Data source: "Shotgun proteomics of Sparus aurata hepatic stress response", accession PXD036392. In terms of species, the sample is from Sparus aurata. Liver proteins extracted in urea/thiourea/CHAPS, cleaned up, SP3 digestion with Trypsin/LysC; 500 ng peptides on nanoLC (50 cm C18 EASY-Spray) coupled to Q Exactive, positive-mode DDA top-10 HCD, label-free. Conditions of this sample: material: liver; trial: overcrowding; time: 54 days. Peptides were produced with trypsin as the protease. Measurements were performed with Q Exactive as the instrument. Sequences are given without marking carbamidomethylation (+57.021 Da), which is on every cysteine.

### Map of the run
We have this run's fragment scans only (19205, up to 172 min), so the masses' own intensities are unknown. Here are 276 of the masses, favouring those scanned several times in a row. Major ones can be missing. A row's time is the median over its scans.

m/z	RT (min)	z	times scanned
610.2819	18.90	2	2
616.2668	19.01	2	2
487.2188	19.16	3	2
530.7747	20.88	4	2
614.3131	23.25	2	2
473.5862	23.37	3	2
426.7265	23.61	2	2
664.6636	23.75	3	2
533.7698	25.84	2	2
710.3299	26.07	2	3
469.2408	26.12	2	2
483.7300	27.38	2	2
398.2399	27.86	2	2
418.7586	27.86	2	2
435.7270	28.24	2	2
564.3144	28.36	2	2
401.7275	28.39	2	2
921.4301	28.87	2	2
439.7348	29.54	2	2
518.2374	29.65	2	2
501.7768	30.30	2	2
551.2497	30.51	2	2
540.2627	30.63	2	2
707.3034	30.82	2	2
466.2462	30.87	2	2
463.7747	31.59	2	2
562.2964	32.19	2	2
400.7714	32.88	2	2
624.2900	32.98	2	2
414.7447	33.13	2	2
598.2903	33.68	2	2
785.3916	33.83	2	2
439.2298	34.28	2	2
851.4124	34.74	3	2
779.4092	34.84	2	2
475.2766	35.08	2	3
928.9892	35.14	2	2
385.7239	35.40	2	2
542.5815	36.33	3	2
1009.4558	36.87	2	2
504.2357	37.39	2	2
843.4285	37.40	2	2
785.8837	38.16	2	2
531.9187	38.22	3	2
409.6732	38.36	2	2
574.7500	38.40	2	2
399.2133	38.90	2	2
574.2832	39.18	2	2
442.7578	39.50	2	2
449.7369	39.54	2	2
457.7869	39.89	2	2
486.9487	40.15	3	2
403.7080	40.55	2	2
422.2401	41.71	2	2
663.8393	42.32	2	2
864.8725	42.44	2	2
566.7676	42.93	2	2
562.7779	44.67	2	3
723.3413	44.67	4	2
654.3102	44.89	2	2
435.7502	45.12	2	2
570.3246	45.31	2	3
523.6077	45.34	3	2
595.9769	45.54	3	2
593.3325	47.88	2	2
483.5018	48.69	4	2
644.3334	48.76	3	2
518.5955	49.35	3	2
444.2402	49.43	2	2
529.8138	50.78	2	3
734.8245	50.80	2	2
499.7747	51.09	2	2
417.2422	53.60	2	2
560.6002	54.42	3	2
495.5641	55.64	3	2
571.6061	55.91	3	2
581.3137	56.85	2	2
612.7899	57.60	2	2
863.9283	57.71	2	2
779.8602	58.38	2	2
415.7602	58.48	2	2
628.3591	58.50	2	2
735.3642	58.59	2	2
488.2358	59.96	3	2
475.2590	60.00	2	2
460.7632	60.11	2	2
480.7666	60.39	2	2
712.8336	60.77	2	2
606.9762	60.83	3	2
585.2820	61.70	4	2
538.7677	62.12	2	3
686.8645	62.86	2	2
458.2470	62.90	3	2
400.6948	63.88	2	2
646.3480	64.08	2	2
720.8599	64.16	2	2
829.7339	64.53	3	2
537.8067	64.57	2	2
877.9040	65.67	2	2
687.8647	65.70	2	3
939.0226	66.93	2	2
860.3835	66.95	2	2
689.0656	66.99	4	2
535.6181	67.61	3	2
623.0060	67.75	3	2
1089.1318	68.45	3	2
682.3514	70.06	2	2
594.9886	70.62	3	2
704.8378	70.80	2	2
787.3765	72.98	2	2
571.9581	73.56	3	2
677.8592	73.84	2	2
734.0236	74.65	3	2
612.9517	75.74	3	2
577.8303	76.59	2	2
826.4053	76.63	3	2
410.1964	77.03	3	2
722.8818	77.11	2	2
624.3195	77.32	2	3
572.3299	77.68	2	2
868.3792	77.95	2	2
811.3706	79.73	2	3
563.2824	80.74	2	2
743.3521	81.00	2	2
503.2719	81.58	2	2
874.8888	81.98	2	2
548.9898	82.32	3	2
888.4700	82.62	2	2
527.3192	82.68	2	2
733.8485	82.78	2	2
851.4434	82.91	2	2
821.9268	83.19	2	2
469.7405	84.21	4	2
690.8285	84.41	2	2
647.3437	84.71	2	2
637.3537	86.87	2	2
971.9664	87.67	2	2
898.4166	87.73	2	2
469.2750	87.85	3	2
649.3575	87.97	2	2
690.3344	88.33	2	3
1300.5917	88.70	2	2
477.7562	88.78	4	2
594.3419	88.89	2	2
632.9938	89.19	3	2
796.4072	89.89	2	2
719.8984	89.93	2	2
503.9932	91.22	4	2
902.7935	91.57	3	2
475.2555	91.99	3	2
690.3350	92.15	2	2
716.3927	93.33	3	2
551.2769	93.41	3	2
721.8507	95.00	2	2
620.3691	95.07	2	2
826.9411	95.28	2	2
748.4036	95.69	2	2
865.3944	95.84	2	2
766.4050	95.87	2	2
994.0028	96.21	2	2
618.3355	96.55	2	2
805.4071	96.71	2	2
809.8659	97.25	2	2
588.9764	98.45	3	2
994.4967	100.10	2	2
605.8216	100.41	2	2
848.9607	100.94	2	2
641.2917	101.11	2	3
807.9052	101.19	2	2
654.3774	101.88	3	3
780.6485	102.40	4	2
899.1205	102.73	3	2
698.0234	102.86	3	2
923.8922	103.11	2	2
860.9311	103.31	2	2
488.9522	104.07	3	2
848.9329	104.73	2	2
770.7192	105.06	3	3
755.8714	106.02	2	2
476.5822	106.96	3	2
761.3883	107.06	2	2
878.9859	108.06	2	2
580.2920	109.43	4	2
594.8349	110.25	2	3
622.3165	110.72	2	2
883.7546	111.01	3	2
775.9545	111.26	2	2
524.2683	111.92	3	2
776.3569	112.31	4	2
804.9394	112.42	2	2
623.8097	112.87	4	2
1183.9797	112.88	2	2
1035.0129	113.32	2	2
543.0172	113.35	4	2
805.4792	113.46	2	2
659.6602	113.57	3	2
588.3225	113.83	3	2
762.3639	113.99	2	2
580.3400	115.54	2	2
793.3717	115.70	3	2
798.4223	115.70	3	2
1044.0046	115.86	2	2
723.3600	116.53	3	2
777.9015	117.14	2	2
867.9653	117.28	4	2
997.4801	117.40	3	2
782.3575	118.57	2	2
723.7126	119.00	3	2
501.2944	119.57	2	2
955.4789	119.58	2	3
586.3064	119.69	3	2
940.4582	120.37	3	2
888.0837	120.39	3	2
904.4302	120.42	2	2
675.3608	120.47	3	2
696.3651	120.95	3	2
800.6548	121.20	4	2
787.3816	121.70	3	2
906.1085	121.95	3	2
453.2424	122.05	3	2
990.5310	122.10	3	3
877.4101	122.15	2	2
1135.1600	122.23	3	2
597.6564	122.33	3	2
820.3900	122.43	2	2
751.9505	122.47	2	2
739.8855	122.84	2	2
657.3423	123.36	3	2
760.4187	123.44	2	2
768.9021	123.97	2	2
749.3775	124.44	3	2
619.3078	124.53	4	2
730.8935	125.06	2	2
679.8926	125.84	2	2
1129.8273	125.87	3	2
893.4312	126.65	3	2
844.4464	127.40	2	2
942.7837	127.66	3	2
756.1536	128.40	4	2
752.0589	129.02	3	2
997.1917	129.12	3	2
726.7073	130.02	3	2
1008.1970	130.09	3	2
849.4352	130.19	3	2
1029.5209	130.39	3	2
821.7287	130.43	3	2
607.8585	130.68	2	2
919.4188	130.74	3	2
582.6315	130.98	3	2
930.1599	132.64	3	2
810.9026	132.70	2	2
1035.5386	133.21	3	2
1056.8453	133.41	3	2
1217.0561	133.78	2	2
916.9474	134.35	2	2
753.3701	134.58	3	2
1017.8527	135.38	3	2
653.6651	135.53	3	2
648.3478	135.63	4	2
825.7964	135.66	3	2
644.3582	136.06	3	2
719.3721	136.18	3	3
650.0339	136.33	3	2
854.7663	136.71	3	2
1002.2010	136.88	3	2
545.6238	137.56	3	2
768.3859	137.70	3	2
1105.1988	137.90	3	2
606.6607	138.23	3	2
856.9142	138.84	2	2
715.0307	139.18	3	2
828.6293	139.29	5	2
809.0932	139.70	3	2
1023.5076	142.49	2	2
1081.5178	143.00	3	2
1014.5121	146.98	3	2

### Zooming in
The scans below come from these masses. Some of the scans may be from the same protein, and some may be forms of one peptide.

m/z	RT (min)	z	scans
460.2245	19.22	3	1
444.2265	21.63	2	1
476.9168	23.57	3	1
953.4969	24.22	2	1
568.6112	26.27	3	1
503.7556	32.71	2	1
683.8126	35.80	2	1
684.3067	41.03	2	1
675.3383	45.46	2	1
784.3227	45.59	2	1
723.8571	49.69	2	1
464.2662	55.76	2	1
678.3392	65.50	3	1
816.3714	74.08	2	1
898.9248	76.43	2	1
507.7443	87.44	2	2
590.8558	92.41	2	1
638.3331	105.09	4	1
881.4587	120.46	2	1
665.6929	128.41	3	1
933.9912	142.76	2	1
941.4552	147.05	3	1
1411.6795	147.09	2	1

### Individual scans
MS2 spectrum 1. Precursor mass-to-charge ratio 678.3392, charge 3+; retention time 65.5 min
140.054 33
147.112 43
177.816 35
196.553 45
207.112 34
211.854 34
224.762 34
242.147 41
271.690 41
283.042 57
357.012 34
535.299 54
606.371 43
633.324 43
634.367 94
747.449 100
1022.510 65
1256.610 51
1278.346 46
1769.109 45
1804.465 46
Fragment ions: 147.112 y1, 535.299 b5, 606.371 a6, 633.324 b11(2+), 634.367 b6, 747.449 b7, 1022.510 b9
Likeliest peptide: (pyro)-QGRPIVICDKDDYETIK - 0.90
Source protein: glutamine--fructose-6-phosphate transaminase (isomerizing) (GFPT1, A0A671UJ77)

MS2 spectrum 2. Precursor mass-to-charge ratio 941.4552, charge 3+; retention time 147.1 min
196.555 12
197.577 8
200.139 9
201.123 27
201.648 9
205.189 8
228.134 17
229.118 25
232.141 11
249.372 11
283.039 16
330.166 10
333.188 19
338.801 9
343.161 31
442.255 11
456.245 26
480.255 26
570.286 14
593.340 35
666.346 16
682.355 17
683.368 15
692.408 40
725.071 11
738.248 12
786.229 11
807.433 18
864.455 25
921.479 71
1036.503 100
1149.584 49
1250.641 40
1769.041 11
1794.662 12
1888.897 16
Fragment ions: 200.139 int. LN-28, 201.123 a2, 228.134 int. LN, 229.118 b2, 232.141 y2, 330.166 int. TLD, 333.188 y3, 343.161 b3, 456.245 b4, 480.255 y4, 570.286 b5, 593.340 y5, 666.346 b6-17, 683.368 b6, 692.408 y6, 807.433 y7, 864.455 y8, 921.479 y9, 1036.503 y10, 1149.584 y11, 1250.641 y12
Likeliest peptide: DLNLNLVEMTDENATLDGGDVLFTGR - 0.99
Source protein: Dimethylarginine dimethylaminohydrolase 1 (DDAH1, A0A671Y2H0)

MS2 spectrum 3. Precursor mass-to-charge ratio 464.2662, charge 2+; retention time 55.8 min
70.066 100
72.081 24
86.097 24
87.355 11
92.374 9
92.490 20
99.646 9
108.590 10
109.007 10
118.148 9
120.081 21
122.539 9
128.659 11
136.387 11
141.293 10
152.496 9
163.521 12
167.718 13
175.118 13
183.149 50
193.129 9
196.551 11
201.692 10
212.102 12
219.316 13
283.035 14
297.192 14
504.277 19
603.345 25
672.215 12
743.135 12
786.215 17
Fragment ions: 70.066 immonium P, 72.081 immonium V, 86.097 immonium L/I, 175.118 y1, 212.102 b3, 504.277 y4, 603.345 y5
Likeliest peptide: GGPIVDLTR - 0.99
Source protein: Cytochrome P450 family 8 subfamily B member 1, tandem duplicate 3 (CYP8B1, A0A671Y8T3)

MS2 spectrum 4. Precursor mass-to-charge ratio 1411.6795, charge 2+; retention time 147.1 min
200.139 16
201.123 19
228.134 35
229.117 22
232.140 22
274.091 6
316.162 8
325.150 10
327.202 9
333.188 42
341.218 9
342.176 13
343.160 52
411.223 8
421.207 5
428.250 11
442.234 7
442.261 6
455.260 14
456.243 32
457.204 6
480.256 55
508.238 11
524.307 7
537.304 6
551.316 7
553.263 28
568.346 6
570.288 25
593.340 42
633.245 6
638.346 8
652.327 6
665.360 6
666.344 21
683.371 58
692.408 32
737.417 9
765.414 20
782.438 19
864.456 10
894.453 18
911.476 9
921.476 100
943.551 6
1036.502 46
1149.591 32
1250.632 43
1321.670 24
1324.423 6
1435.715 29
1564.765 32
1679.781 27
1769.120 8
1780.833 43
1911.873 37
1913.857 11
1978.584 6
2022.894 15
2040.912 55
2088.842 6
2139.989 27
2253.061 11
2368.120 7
The same neutral mass as scan 2, at another charge and at about the same time. The peaks in common include scan 2's y4, y5, y6, y8, y9, y10, y11 and y12.
Fragment ions: 200.139 int. LN-28, 201.123 a2, 228.134 int. LN, 229.117 b2, 232.140 y2, 316.162 y3-17, 325.150 b3-18, 327.202 int. NLV, 333.188 y3, 341.218 int. LNL, 342.176 int. NLN, 343.160 b3, 428.250 a4, 455.260 int. LNLN, 456.243 b4, 480.256 y4, 553.263 b5-17, 570.288 b5, 593.340 y5, 665.360 b6-18, 666.344 b6-17, 683.371 b6, 692.408 y6, 765.414 b7-17, 782.438 b7, 864.456 y8, 894.453 b8-17, 911.476 b8, 921.476 y9, 1036.502 y10, 1149.591 y11, 1250.632 y12, 1321.670 y13, 1435.715 y14, 1564.765 y15, 1679.781 y16, 1780.833 y17, 1911.873 y18, 2022.894 y19-18, 2040.912 y19, 2139.989 y20, 2253.061 y21
Likeliest peptide: DLNLNLVEMTDENATLDGGDVLFTGR - 0.99
Source protein: Dimethylarginine dimethylaminohydrolase 1 (DDAH1, A0A671Y2H0)

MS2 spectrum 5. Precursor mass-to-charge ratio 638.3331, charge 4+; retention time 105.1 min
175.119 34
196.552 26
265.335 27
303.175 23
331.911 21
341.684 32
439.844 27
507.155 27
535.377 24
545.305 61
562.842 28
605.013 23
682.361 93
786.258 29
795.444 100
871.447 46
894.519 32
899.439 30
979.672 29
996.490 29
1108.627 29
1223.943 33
Fragment ions: 175.119 y1, 303.175 y2, 341.684 y5(2+), 545.305 y4, 682.361 y5, 795.444 y6, 894.519 y7, 996.490 b9
Likeliest peptide: LPTMADRPNLPYTDAVIHEIQR - 0.90
Source protein: Cytochrome P450, family 2, subfamily N, polypeptide 13 (LOC115592003, A0A671VYZ4)

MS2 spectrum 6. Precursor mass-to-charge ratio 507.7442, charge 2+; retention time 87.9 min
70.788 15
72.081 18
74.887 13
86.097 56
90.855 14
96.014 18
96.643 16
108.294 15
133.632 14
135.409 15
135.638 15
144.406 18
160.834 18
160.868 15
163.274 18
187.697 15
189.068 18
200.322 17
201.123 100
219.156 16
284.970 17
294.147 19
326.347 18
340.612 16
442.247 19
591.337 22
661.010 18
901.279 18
Fragment ions: no assignments
Likeliest peptide: unassigned

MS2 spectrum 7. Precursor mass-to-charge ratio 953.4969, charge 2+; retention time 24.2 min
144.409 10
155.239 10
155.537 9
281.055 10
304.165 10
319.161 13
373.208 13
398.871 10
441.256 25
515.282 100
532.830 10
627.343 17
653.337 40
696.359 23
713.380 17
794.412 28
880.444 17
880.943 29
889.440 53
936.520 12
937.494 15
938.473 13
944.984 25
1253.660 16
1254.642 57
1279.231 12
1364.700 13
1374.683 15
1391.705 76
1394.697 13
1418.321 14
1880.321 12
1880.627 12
Fragment ions: 319.161 y3, 373.208 int. LTTG, 441.256 b4, 515.282 y5, 653.337 b6, 696.359 b14(2+), 794.412 b16(2+), 880.444 b18(2+), 880.943 b18(2+)+i, 938.473 y10, 944.984 precursor-17(2+), 1253.660 y13, 1254.642 b13, 1374.683 b14-17, 1391.705 b14
Likeliest peptide: GVQRPDTLTTGAGHPVGDK - 0.90
Source protein: Catalase (CAT, M9P0A8)

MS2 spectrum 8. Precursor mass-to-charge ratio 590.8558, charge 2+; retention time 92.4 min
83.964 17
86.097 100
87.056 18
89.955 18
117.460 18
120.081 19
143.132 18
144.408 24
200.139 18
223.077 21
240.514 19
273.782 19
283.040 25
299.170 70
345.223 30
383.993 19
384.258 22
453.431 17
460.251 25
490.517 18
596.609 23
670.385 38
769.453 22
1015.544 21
Fragment ions: 86.097 immonium L/I, 87.056 immonium N, 299.170 b3, 345.223 y3, 460.251 y4, 670.385 y6, 769.453 y7
Likeliest peptide: IANIVPLN(deam)GLR - 0.99
Source protein: Cytochrome P450, family 2, subfamily N, polypeptide 13 (LOC115592003, A0A671VYZ4)

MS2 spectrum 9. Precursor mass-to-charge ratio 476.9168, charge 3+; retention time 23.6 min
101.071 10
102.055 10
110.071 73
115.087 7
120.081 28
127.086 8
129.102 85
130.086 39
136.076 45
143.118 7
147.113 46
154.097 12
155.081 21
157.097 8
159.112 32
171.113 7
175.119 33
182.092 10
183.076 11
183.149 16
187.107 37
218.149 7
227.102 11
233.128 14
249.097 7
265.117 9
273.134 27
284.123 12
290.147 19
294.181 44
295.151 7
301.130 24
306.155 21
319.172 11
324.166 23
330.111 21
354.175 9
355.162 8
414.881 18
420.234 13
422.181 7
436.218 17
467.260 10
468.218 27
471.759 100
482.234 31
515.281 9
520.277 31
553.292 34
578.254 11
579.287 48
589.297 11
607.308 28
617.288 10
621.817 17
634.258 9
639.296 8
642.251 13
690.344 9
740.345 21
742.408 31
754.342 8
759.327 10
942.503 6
Fragment ions: 102.055 immonium E, 110.071 immonium H, 136.076 immonium Y, 159.112 a2, 175.119 y1, 187.107 b2, 284.123 int. PGE, 306.155 b3-18, 324.166 b3, 355.162 int. PGEA, 414.881 y11(3+), 471.759 y9(2+), 553.292 y10(2+), 621.817 y11(2+), 942.503 y9
Likeliest peptide: SVHYPGEAVGTRR - 0.90
Source protein: glutamine--fructose-6-phosphate transaminase (isomerizing) (GFPT1, A0A671UJ77)

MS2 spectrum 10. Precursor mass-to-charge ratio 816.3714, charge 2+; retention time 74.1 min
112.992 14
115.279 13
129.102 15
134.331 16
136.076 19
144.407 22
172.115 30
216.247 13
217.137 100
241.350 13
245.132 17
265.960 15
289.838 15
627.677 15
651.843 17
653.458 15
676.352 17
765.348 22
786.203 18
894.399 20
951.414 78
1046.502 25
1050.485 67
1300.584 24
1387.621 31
Fragment ions: 136.076 immonium Y, 217.137 a2, 245.132 b2, 765.348 y6, 894.399 y7, 951.414 y8, 1050.485 y9, 1300.584 y11, 1387.621 y12
Likeliest peptide: MISSYVGENAEFER - 0.90
Source protein: Succinyl-CoA:3-ketoacid-coenzyme A transferase (OXCT2, A0A671V3I3)

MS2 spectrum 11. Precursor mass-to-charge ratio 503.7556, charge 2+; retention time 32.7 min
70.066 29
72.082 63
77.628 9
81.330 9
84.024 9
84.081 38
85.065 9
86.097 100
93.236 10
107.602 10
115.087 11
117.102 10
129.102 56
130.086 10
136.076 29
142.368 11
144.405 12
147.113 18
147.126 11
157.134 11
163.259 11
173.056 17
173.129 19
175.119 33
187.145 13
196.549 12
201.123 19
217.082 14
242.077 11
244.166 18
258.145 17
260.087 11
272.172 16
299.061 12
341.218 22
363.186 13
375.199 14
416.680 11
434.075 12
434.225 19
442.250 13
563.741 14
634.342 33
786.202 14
Fragment ions: 84.081 immonium K-17, 86.097 immonium L/I, 129.102 y1-18, 130.086 y1-17, 147.113 y1, 173.056 b2, 242.077 b3-18, 258.145 y2-18, 260.087 b3, 363.186 y3, 434.225 y4, 634.342 y6
Likeliest peptide: DGSISIASEK - 0.99
Source protein: Succinyl-CoA:3-ketoacid-coenzyme A transferase (OXCT2, A0A671V3I3)

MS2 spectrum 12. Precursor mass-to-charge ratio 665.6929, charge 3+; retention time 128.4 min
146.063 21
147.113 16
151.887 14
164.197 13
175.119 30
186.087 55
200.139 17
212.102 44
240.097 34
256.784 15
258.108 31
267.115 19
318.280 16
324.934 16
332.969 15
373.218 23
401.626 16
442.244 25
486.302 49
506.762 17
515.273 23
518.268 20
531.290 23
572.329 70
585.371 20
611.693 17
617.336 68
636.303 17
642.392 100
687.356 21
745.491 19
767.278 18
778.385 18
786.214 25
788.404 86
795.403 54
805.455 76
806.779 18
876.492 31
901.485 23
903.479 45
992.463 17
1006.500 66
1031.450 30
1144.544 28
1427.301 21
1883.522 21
Fragment ions: 175.119 y1, 373.218 y3, 486.302 y4, 585.371 y5, 642.392 y6, 795.403 b6, 805.455 y7, 876.492 y8, 1006.500 b8
Likeliest peptide: KYDQLFPNLAYGVLTPR - 0.99
Source protein: Cytochrome P450 family 8 subfamily B member 1, tandem duplicate 3 (CYP8B1, A0A671Y8T3)

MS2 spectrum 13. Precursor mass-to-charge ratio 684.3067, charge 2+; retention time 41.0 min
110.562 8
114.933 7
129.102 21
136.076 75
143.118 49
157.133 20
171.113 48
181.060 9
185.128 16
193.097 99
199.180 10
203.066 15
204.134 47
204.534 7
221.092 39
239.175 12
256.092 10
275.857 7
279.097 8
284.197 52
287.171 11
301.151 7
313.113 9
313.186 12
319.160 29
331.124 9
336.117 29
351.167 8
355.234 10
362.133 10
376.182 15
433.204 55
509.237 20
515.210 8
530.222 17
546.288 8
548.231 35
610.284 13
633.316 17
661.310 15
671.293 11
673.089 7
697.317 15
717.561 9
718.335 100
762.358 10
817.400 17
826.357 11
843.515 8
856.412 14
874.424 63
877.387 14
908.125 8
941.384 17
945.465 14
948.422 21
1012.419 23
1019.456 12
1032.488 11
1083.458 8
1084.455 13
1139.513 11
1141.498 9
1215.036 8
Fragment ions: 129.102 y1-18, 136.076 immonium Y, 143.118 int. GI-28, 171.113 int. GI, 193.097 a2, 203.066 int. DS, 204.134 y2, 221.092 b2, 279.097 int. YD, 301.151 y3-18, 319.160 y3, 331.124 int. DSAG, 336.117 b3, 376.182 y4, 433.204 y5, 530.222 y6-18, 548.231 y6, 661.310 y7, 718.335 y8, 817.400 y9, 856.412 y10-18, 874.424 y10, 945.465 y11, 1032.488 y12
Likeliest peptide: GYDSAGVGIDGGN(deam)GK - 0.99
Source protein: glutamine--fructose-6-phosphate transaminase (isomerizing) (GFPT1, A0A671UJ77)

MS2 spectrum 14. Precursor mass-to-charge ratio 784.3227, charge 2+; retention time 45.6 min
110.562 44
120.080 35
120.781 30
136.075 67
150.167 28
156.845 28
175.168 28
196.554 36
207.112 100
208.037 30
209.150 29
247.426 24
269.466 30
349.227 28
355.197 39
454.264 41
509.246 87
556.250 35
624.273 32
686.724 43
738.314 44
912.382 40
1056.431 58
Fragment ions: 624.273 y5, 1056.431 y9
Likeliest peptide: (ac)-M(ox)KGHTDDTENM(ox)SK - 0.60
Source protein: Transporter (slc6a13, A0A671Z091), if the peptide is right

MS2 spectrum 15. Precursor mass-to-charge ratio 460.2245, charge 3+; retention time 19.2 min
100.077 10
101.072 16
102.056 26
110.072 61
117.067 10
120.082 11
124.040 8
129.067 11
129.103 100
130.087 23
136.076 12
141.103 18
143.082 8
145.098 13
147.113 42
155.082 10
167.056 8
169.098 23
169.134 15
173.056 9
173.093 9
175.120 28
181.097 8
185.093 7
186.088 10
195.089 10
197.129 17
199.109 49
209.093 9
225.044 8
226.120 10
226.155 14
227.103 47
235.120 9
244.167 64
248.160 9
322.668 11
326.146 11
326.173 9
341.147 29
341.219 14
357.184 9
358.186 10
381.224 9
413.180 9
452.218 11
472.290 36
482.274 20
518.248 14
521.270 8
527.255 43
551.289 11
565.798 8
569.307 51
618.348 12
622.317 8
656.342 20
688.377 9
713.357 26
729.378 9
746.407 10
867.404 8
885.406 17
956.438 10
Fragment ions: 102.056 immonium E, 110.072 immonium H, 129.103 y1-18, 130.087 y1-17, 147.113 y1, 169.134 a2, 197.129 b2, 226.120 int. PAG, 226.155 y2-18, 244.167 y2, 326.146 int. STH, 326.173 b3, 341.147 int. PAGD, 357.184 y7(2+), 381.224 y3, 413.180 int. SSTH, 452.218 int. PEPAG, 482.274 y4, 518.248 y11-18(2+), 527.255 y11(2+), 551.289 b6, 569.307 y5, 656.342 y6, 713.357 y7, 867.404 y9-18, 885.406 y9, 956.438 y10
Likeliest peptide: VPEPAGDGSSTHPK - 0.99
Source protein: Alpha-adducin (ADD1, A0A671VZS0)

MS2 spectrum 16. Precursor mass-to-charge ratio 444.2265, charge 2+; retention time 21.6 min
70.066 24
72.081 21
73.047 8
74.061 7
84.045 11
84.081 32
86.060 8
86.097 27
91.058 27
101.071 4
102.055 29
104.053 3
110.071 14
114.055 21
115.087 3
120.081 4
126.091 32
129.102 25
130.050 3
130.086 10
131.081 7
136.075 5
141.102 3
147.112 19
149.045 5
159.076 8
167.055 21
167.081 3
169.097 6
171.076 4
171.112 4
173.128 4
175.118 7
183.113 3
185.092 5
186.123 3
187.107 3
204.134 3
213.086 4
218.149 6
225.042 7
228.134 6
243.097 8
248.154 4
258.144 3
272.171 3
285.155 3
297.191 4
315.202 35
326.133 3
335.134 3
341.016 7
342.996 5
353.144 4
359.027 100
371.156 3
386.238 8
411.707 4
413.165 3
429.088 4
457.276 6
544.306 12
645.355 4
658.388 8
Fragment ions: 70.066 immonium P, 74.061 immonium T, 84.045 immonium E-18, 84.081 immonium K-17, 86.060 a1, 102.055 immonium E, 114.055 b1, 129.102 y1-18, 130.086 y1-17, 147.112 y1, 218.149 y2, 243.097 b2, 297.191 y3-18, 315.202 y3, 326.133 b3-18, 386.238 y4, 413.165 b4-18, 457.276 y5, 544.306 y6, 645.355 y7
Likeliest peptide: (ac)-AETSAAPAK - 0.99
Source protein: H1.0 linker histone (H1-0, A0A671WK06)

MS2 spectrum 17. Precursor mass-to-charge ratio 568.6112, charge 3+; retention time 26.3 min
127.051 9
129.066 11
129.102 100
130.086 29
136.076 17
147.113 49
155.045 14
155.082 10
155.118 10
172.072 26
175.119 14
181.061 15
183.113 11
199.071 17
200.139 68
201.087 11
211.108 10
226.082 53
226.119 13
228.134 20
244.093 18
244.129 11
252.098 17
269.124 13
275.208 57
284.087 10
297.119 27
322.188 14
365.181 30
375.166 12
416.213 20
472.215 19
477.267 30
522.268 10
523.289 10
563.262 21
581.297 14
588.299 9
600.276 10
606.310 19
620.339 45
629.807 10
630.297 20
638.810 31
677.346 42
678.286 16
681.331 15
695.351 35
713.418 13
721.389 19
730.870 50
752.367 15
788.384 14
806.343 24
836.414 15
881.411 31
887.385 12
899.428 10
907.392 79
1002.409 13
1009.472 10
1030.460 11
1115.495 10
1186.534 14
Fragment ions: 129.102 y1-18, 130.086 y1-17, 147.113 y1, 201.087 int. AE, 226.082 b2-18, 244.093 b2, 244.129 int. DK, 275.208 y2, 297.119 b3-18, 472.215 int. DRAE, 477.267 y4, 581.297 y10(2+), 588.299 y5-18, 606.310 y5, 629.807 y11-18(2+), 630.297 y11-17(2+), 638.810 y11(2+), 677.346 y6, 681.331 b6-18, 695.351 y12(2+), 730.870 y13(2+), 752.367 b7-18, 788.384 y7-17, 881.411 b8-18, 899.428 b8, 1009.472 b9-18
Likeliest peptide: ENAIDRAEQAESDKK - 0.70; alternatively ENALDRAEQAESDKK - 0.30
I/L variants: identical fragment masses.
Source protein: Tropomyosin 1 (TPM1, A0A671XVK0)
Probably co-isolated: NLTQDEMQR, 2+, precursor 567.76. Ions: 175.119 y1, 228.134 b2, 563.262 y4, 678.286 y5, 806.343 y6, 907.392 y7

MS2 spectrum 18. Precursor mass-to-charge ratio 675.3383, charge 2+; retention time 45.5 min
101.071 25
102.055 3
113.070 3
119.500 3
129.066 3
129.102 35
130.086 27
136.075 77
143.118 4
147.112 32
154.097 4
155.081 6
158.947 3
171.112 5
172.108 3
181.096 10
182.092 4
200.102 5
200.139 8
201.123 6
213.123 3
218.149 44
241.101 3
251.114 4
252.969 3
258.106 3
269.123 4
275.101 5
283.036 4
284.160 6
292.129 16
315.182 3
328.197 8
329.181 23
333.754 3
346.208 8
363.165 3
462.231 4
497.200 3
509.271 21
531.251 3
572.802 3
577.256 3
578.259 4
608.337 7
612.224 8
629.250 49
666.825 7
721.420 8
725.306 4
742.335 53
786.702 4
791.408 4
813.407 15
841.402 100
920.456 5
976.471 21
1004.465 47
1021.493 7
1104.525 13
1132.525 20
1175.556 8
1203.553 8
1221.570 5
Fragment ions: 101.071 immonium Q, 102.055 immonium E, 129.102 y1-18, 130.086 y1-17, 136.075 immonium Y, 147.112 y1, 172.108 int. QA-28, 200.102 int. QA, 200.139 y2-18, 201.123 y2-17, 218.149 y2, 292.129 int. YQ, 328.197 y3-18, 329.181 y3-17, 346.208 y3, 363.165 int. YQA, 462.231 int. VYQA, 497.200 b4-17, 509.271 y4, 608.337 y5, 612.224 b5-17, 629.250 b5, 666.825 precursor-17(2+), 721.420 y6, 725.306 b6-17, 742.335 b6, 813.407 a7, 841.402 b7, 976.471 a8, 1004.465 b8, 1104.525 a9, 1132.525 b9, 1203.553 b10
Likeliest peptide: (ac)-GEREDLVYQAK - 0.99
Source protein: 14-3-3 protein epsilon (YWHAE, A0A671U3Q7)

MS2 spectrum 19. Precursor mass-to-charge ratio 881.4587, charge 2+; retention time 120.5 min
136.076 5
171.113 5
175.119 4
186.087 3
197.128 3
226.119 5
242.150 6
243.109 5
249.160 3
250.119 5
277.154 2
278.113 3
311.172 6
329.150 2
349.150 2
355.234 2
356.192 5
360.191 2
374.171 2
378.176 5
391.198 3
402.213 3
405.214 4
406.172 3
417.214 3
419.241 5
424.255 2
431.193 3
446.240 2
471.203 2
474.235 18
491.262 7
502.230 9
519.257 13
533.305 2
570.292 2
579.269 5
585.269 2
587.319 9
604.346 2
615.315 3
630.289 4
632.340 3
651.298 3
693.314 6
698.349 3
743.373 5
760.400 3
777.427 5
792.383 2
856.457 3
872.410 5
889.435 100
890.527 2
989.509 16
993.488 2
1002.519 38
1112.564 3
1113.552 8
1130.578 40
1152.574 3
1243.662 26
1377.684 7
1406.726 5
Fragment ions: 136.076 immonium Y, 171.113 b2, 175.119 y1, 186.087 int. AN, 197.128 int. PV, 242.150 b3, 243.109 int. GAN, 249.160 int. YL-28, 250.119 int. NY-28, 277.154 int. YL, 278.113 int. NY, 311.172 int. PVN, 349.150 int. ANY, 355.234 int. LQL, 356.192 b4, 391.198 int. NYL, 402.213 y3-17, 405.214 int. YLQ, 406.172 int. GANY, 419.241 y3, 424.255 int. LPVN, 471.203 int. PVNC, 491.262 a5, 502.230 b5-17, 519.257 b5, 579.269 y4, 604.346 a6, 615.315 b6-17, 632.340 b6, 693.314 y5, 743.373 b7-17, 760.400 b7, 792.383 y6, 856.457 b8-17, 872.410 y7-17, 889.435 y7, 1002.519 y8, 1113.552 y9-17, 1130.578 y9, 1243.662 y10, 1406.726 y11
Likeliest peptide: LGANYLQLPVNCPFR - 0.99
Source protein: Catalase (CAT, M9P0A8)
Probably co-isolated: GHNGWVTQIATTPQYPDMILSASR, 3+, precursor 881.77. Ions: 533.305 y5, 651.298 b6, 777.427 y7, 989.509 y9, 993.488 b9, 1152.574 y10, 1377.684 y12

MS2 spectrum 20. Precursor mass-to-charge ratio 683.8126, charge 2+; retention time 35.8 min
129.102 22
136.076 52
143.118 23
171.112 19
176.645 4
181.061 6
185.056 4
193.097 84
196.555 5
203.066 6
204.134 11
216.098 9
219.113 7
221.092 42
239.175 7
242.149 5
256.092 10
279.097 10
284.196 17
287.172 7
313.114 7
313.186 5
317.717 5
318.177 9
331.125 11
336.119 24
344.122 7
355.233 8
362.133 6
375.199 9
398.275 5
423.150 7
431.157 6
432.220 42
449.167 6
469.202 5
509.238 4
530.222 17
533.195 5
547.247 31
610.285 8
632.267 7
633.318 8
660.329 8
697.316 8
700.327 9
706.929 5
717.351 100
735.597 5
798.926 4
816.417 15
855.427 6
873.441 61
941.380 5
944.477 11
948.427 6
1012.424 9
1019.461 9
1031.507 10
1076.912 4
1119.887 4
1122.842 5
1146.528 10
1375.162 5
Against scan 13, this peptide measures about 0.99 Da lighter. Shared peaks include that scan's b2, b3 and y2. Moved by the same mass: that scan's y3 to 318.177, y4 to 375.199, y5 to 432.220, y6 to 547.247, y7 to 660.329.
Fragment ions: 129.102 y1-18, 136.076 immonium Y, 143.118 int. GI-28, 171.112 int. GI, 185.056 int. DS-18, 193.097 a2, 203.066 int. DS, 204.134 y2, 216.098 int. SAG, 221.092 b2, 279.097 int. YD, 318.177 y3, 331.125 int. DSAG, 336.119 b3, 344.122 int. DGGN, 375.199 y4, 423.150 b4, 432.220 y5, 530.222 y6-17, 533.195 b6-18, 547.247 y6, 632.267 b7-18, 660.329 y7, 700.327 y8-17, 717.351 y8, 816.417 y9, 855.427 y10-18, 873.441 y10, 944.477 y11, 1031.507 y12, 1146.528 y13
Likeliest peptide: GYDSAGVGIDGGNGK - 0.99
Source protein: glutamine--fructose-6-phosphate transaminase (isomerizing) (GFPT1, A0A671UJ77)

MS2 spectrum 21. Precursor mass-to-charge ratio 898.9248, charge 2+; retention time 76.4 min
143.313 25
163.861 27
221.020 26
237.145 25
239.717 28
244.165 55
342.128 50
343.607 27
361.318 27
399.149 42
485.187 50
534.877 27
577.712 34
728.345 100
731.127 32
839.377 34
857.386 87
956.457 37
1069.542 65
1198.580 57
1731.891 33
Fragment ions: 244.165 y2, 342.128 int. PED, 399.149 b4, 485.187 int. EPEE, 728.345 y6, 839.377 y7-18, 857.386 y7, 956.457 y8, 1069.542 y9, 1198.580 y10
Likeliest peptide: GPEDTVELVEPEEEPK - 0.90
Source protein: a variant or close relative of Alpha-adducin (ADD1, A0A671VZS0)

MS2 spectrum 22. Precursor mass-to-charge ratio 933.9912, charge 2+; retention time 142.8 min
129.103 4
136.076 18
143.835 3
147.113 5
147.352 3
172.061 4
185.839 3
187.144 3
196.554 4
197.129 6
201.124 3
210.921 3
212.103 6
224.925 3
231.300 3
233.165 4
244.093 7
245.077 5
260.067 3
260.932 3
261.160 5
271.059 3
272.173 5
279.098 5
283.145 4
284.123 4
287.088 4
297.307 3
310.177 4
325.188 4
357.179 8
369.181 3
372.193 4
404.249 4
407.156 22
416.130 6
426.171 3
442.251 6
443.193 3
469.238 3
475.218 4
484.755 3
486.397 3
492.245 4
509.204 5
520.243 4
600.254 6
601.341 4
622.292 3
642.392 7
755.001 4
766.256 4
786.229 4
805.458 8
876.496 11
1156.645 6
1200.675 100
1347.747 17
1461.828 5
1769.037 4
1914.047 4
Against scan 12, the neutral mass is about 128.09 Da lighter. Shared peaks include that scan's y6, y7 and y8.
Fragment ions: 136.076 immonium Y, 212.103 int. PN, 233.165 int. LF-28, 244.093 int. DQ, 261.160 int. LF, 272.173 y2, 279.098 b2, 325.188 int. PNL, 357.179 int. DQL, 407.156 b3, 492.245 a4, 520.243 b4, 642.392 y6, 805.458 y7, 876.496 y8, 1200.675 y11, 1347.747 y12
Likeliest peptide: YDQLFPNLAYGVLTPR - 0.99
Source protein: Cytochrome P450 family 8 subfamily B member 1, tandem duplicate 3 (CYP8B1, A0A671Y8T3)

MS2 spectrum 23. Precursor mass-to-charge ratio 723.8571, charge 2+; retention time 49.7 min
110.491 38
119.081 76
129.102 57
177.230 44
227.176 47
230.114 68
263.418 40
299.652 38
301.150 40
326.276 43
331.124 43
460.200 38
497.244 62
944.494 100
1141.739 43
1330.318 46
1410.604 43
Fragment ions: 129.102 y1-18, 230.114 b2, 301.150 b3, 331.124 int. SDQ, 944.494 y9
Likeliest peptide: TQASDPLSDQLGSK - 0.60
Source protein: Bridge-like lipid transfer protein family member 3B (BLTP3B, A0A671VSM0), if the peptide is right

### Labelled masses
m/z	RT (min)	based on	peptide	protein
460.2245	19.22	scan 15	VPEPAGDGSSTHPK	ADD1
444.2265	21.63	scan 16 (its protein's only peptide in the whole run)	(ac)-AETSAAPAK	H1-0 (rests on one peptide)
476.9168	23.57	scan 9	SVHYPGEAVGTRR	GFPT1
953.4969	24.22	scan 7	GVQRPDTLTTGAGHPVGDK	CAT
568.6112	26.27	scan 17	ENAIDRAEQAESDKK (I or L uncertain)	TPM1
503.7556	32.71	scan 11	DGSISIASEK	OXCT2
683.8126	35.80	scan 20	GYDSAGVGIDGGNGK	GFPT1
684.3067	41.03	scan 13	GYDSAGVGIDGGN(deam)GK	GFPT1
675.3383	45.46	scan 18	(ac)-GEREDLVYQAK	YWHAE
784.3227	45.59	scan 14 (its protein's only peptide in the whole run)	(ac)-M(ox)KGHTDDTENM(ox)SK (uncertain)	slc6a13, if the peptide is right (rests on one peptide)
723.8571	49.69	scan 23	TQASDPLSDQLGSK (uncertain)	BLTP3B, if the peptide is right
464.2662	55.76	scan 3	GGPIVDLTR	CYP8B1
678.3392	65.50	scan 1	(pyro)-QGRPIVICDKDDYETIK	GFPT1
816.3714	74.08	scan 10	MISSYVGENAEFER	OXCT2
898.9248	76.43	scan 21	GPEDTVELVEPEEEPK	a variant or close relative of ADD1
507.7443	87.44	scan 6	unknown	-
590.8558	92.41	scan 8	IANIVPLN(deam)GLR	Cytochrome P450, family 2, subfamily N, polypeptide 13 (A0A671VYZ4)
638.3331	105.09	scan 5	LPTMADRPNLPYTDAVIHEIQR	Cytochrome P450, family 2, subfamily N, polypeptide 13 (A0A671VYZ4)
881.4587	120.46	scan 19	LGANYLQLPVNCPFR	CAT
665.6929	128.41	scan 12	KYDQLFPNLAYGVLTPR	CYP8B1
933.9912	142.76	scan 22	YDQLFPNLAYGVLTPR	CYP8B1
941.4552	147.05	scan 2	DLNLNLVEMTDENATLDGGDVLFTGR	DDAH1
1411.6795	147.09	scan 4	DLNLNLVEMTDENATLDGGDVLFTGR	DDAH1

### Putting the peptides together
- Scans 1, 9, 13 and 20: 3 peptides of glutamine--fructose-6-phosphate transaminase (isomerizing) (GFPT1, A0A671UJ77). These scans cover residues 34-48, 191-203 and 614-630 of its 682 residues.
- Scans 3, 12 and 22: 3 peptides of Cytochrome P450 family 8 subfamily B member 1, tandem duplicate 3 (CYP8B1, A0A671Y8T3). These scans cover residues 215-231 and 333-341 of its 509 residues.
- Scans 5 and 8: 2 peptides of Cytochrome P450, family 2, subfamily N, polypeptide 13 (LOC115592003, A0A671VYZ4). These scans cover residues 346-378 of its 498 residues.
- Scans 7 and 19: 2 peptides of Catalase (CAT, M9P0A8). These scans cover residues 20-38 and 366-380 of its 529 residues.
- Scans 10 and 11: 2 peptides of Succinyl-CoA:3-ketoacid-coenzyme A transferase (OXCT2, A0A671V3I3). These scans cover residues 120-133 and 186-195 of its 527 residues.
- Scans 15 and 21: 2 peptides of Alpha-adducin (ADD1, A0A671VZS0) or of its close relatives.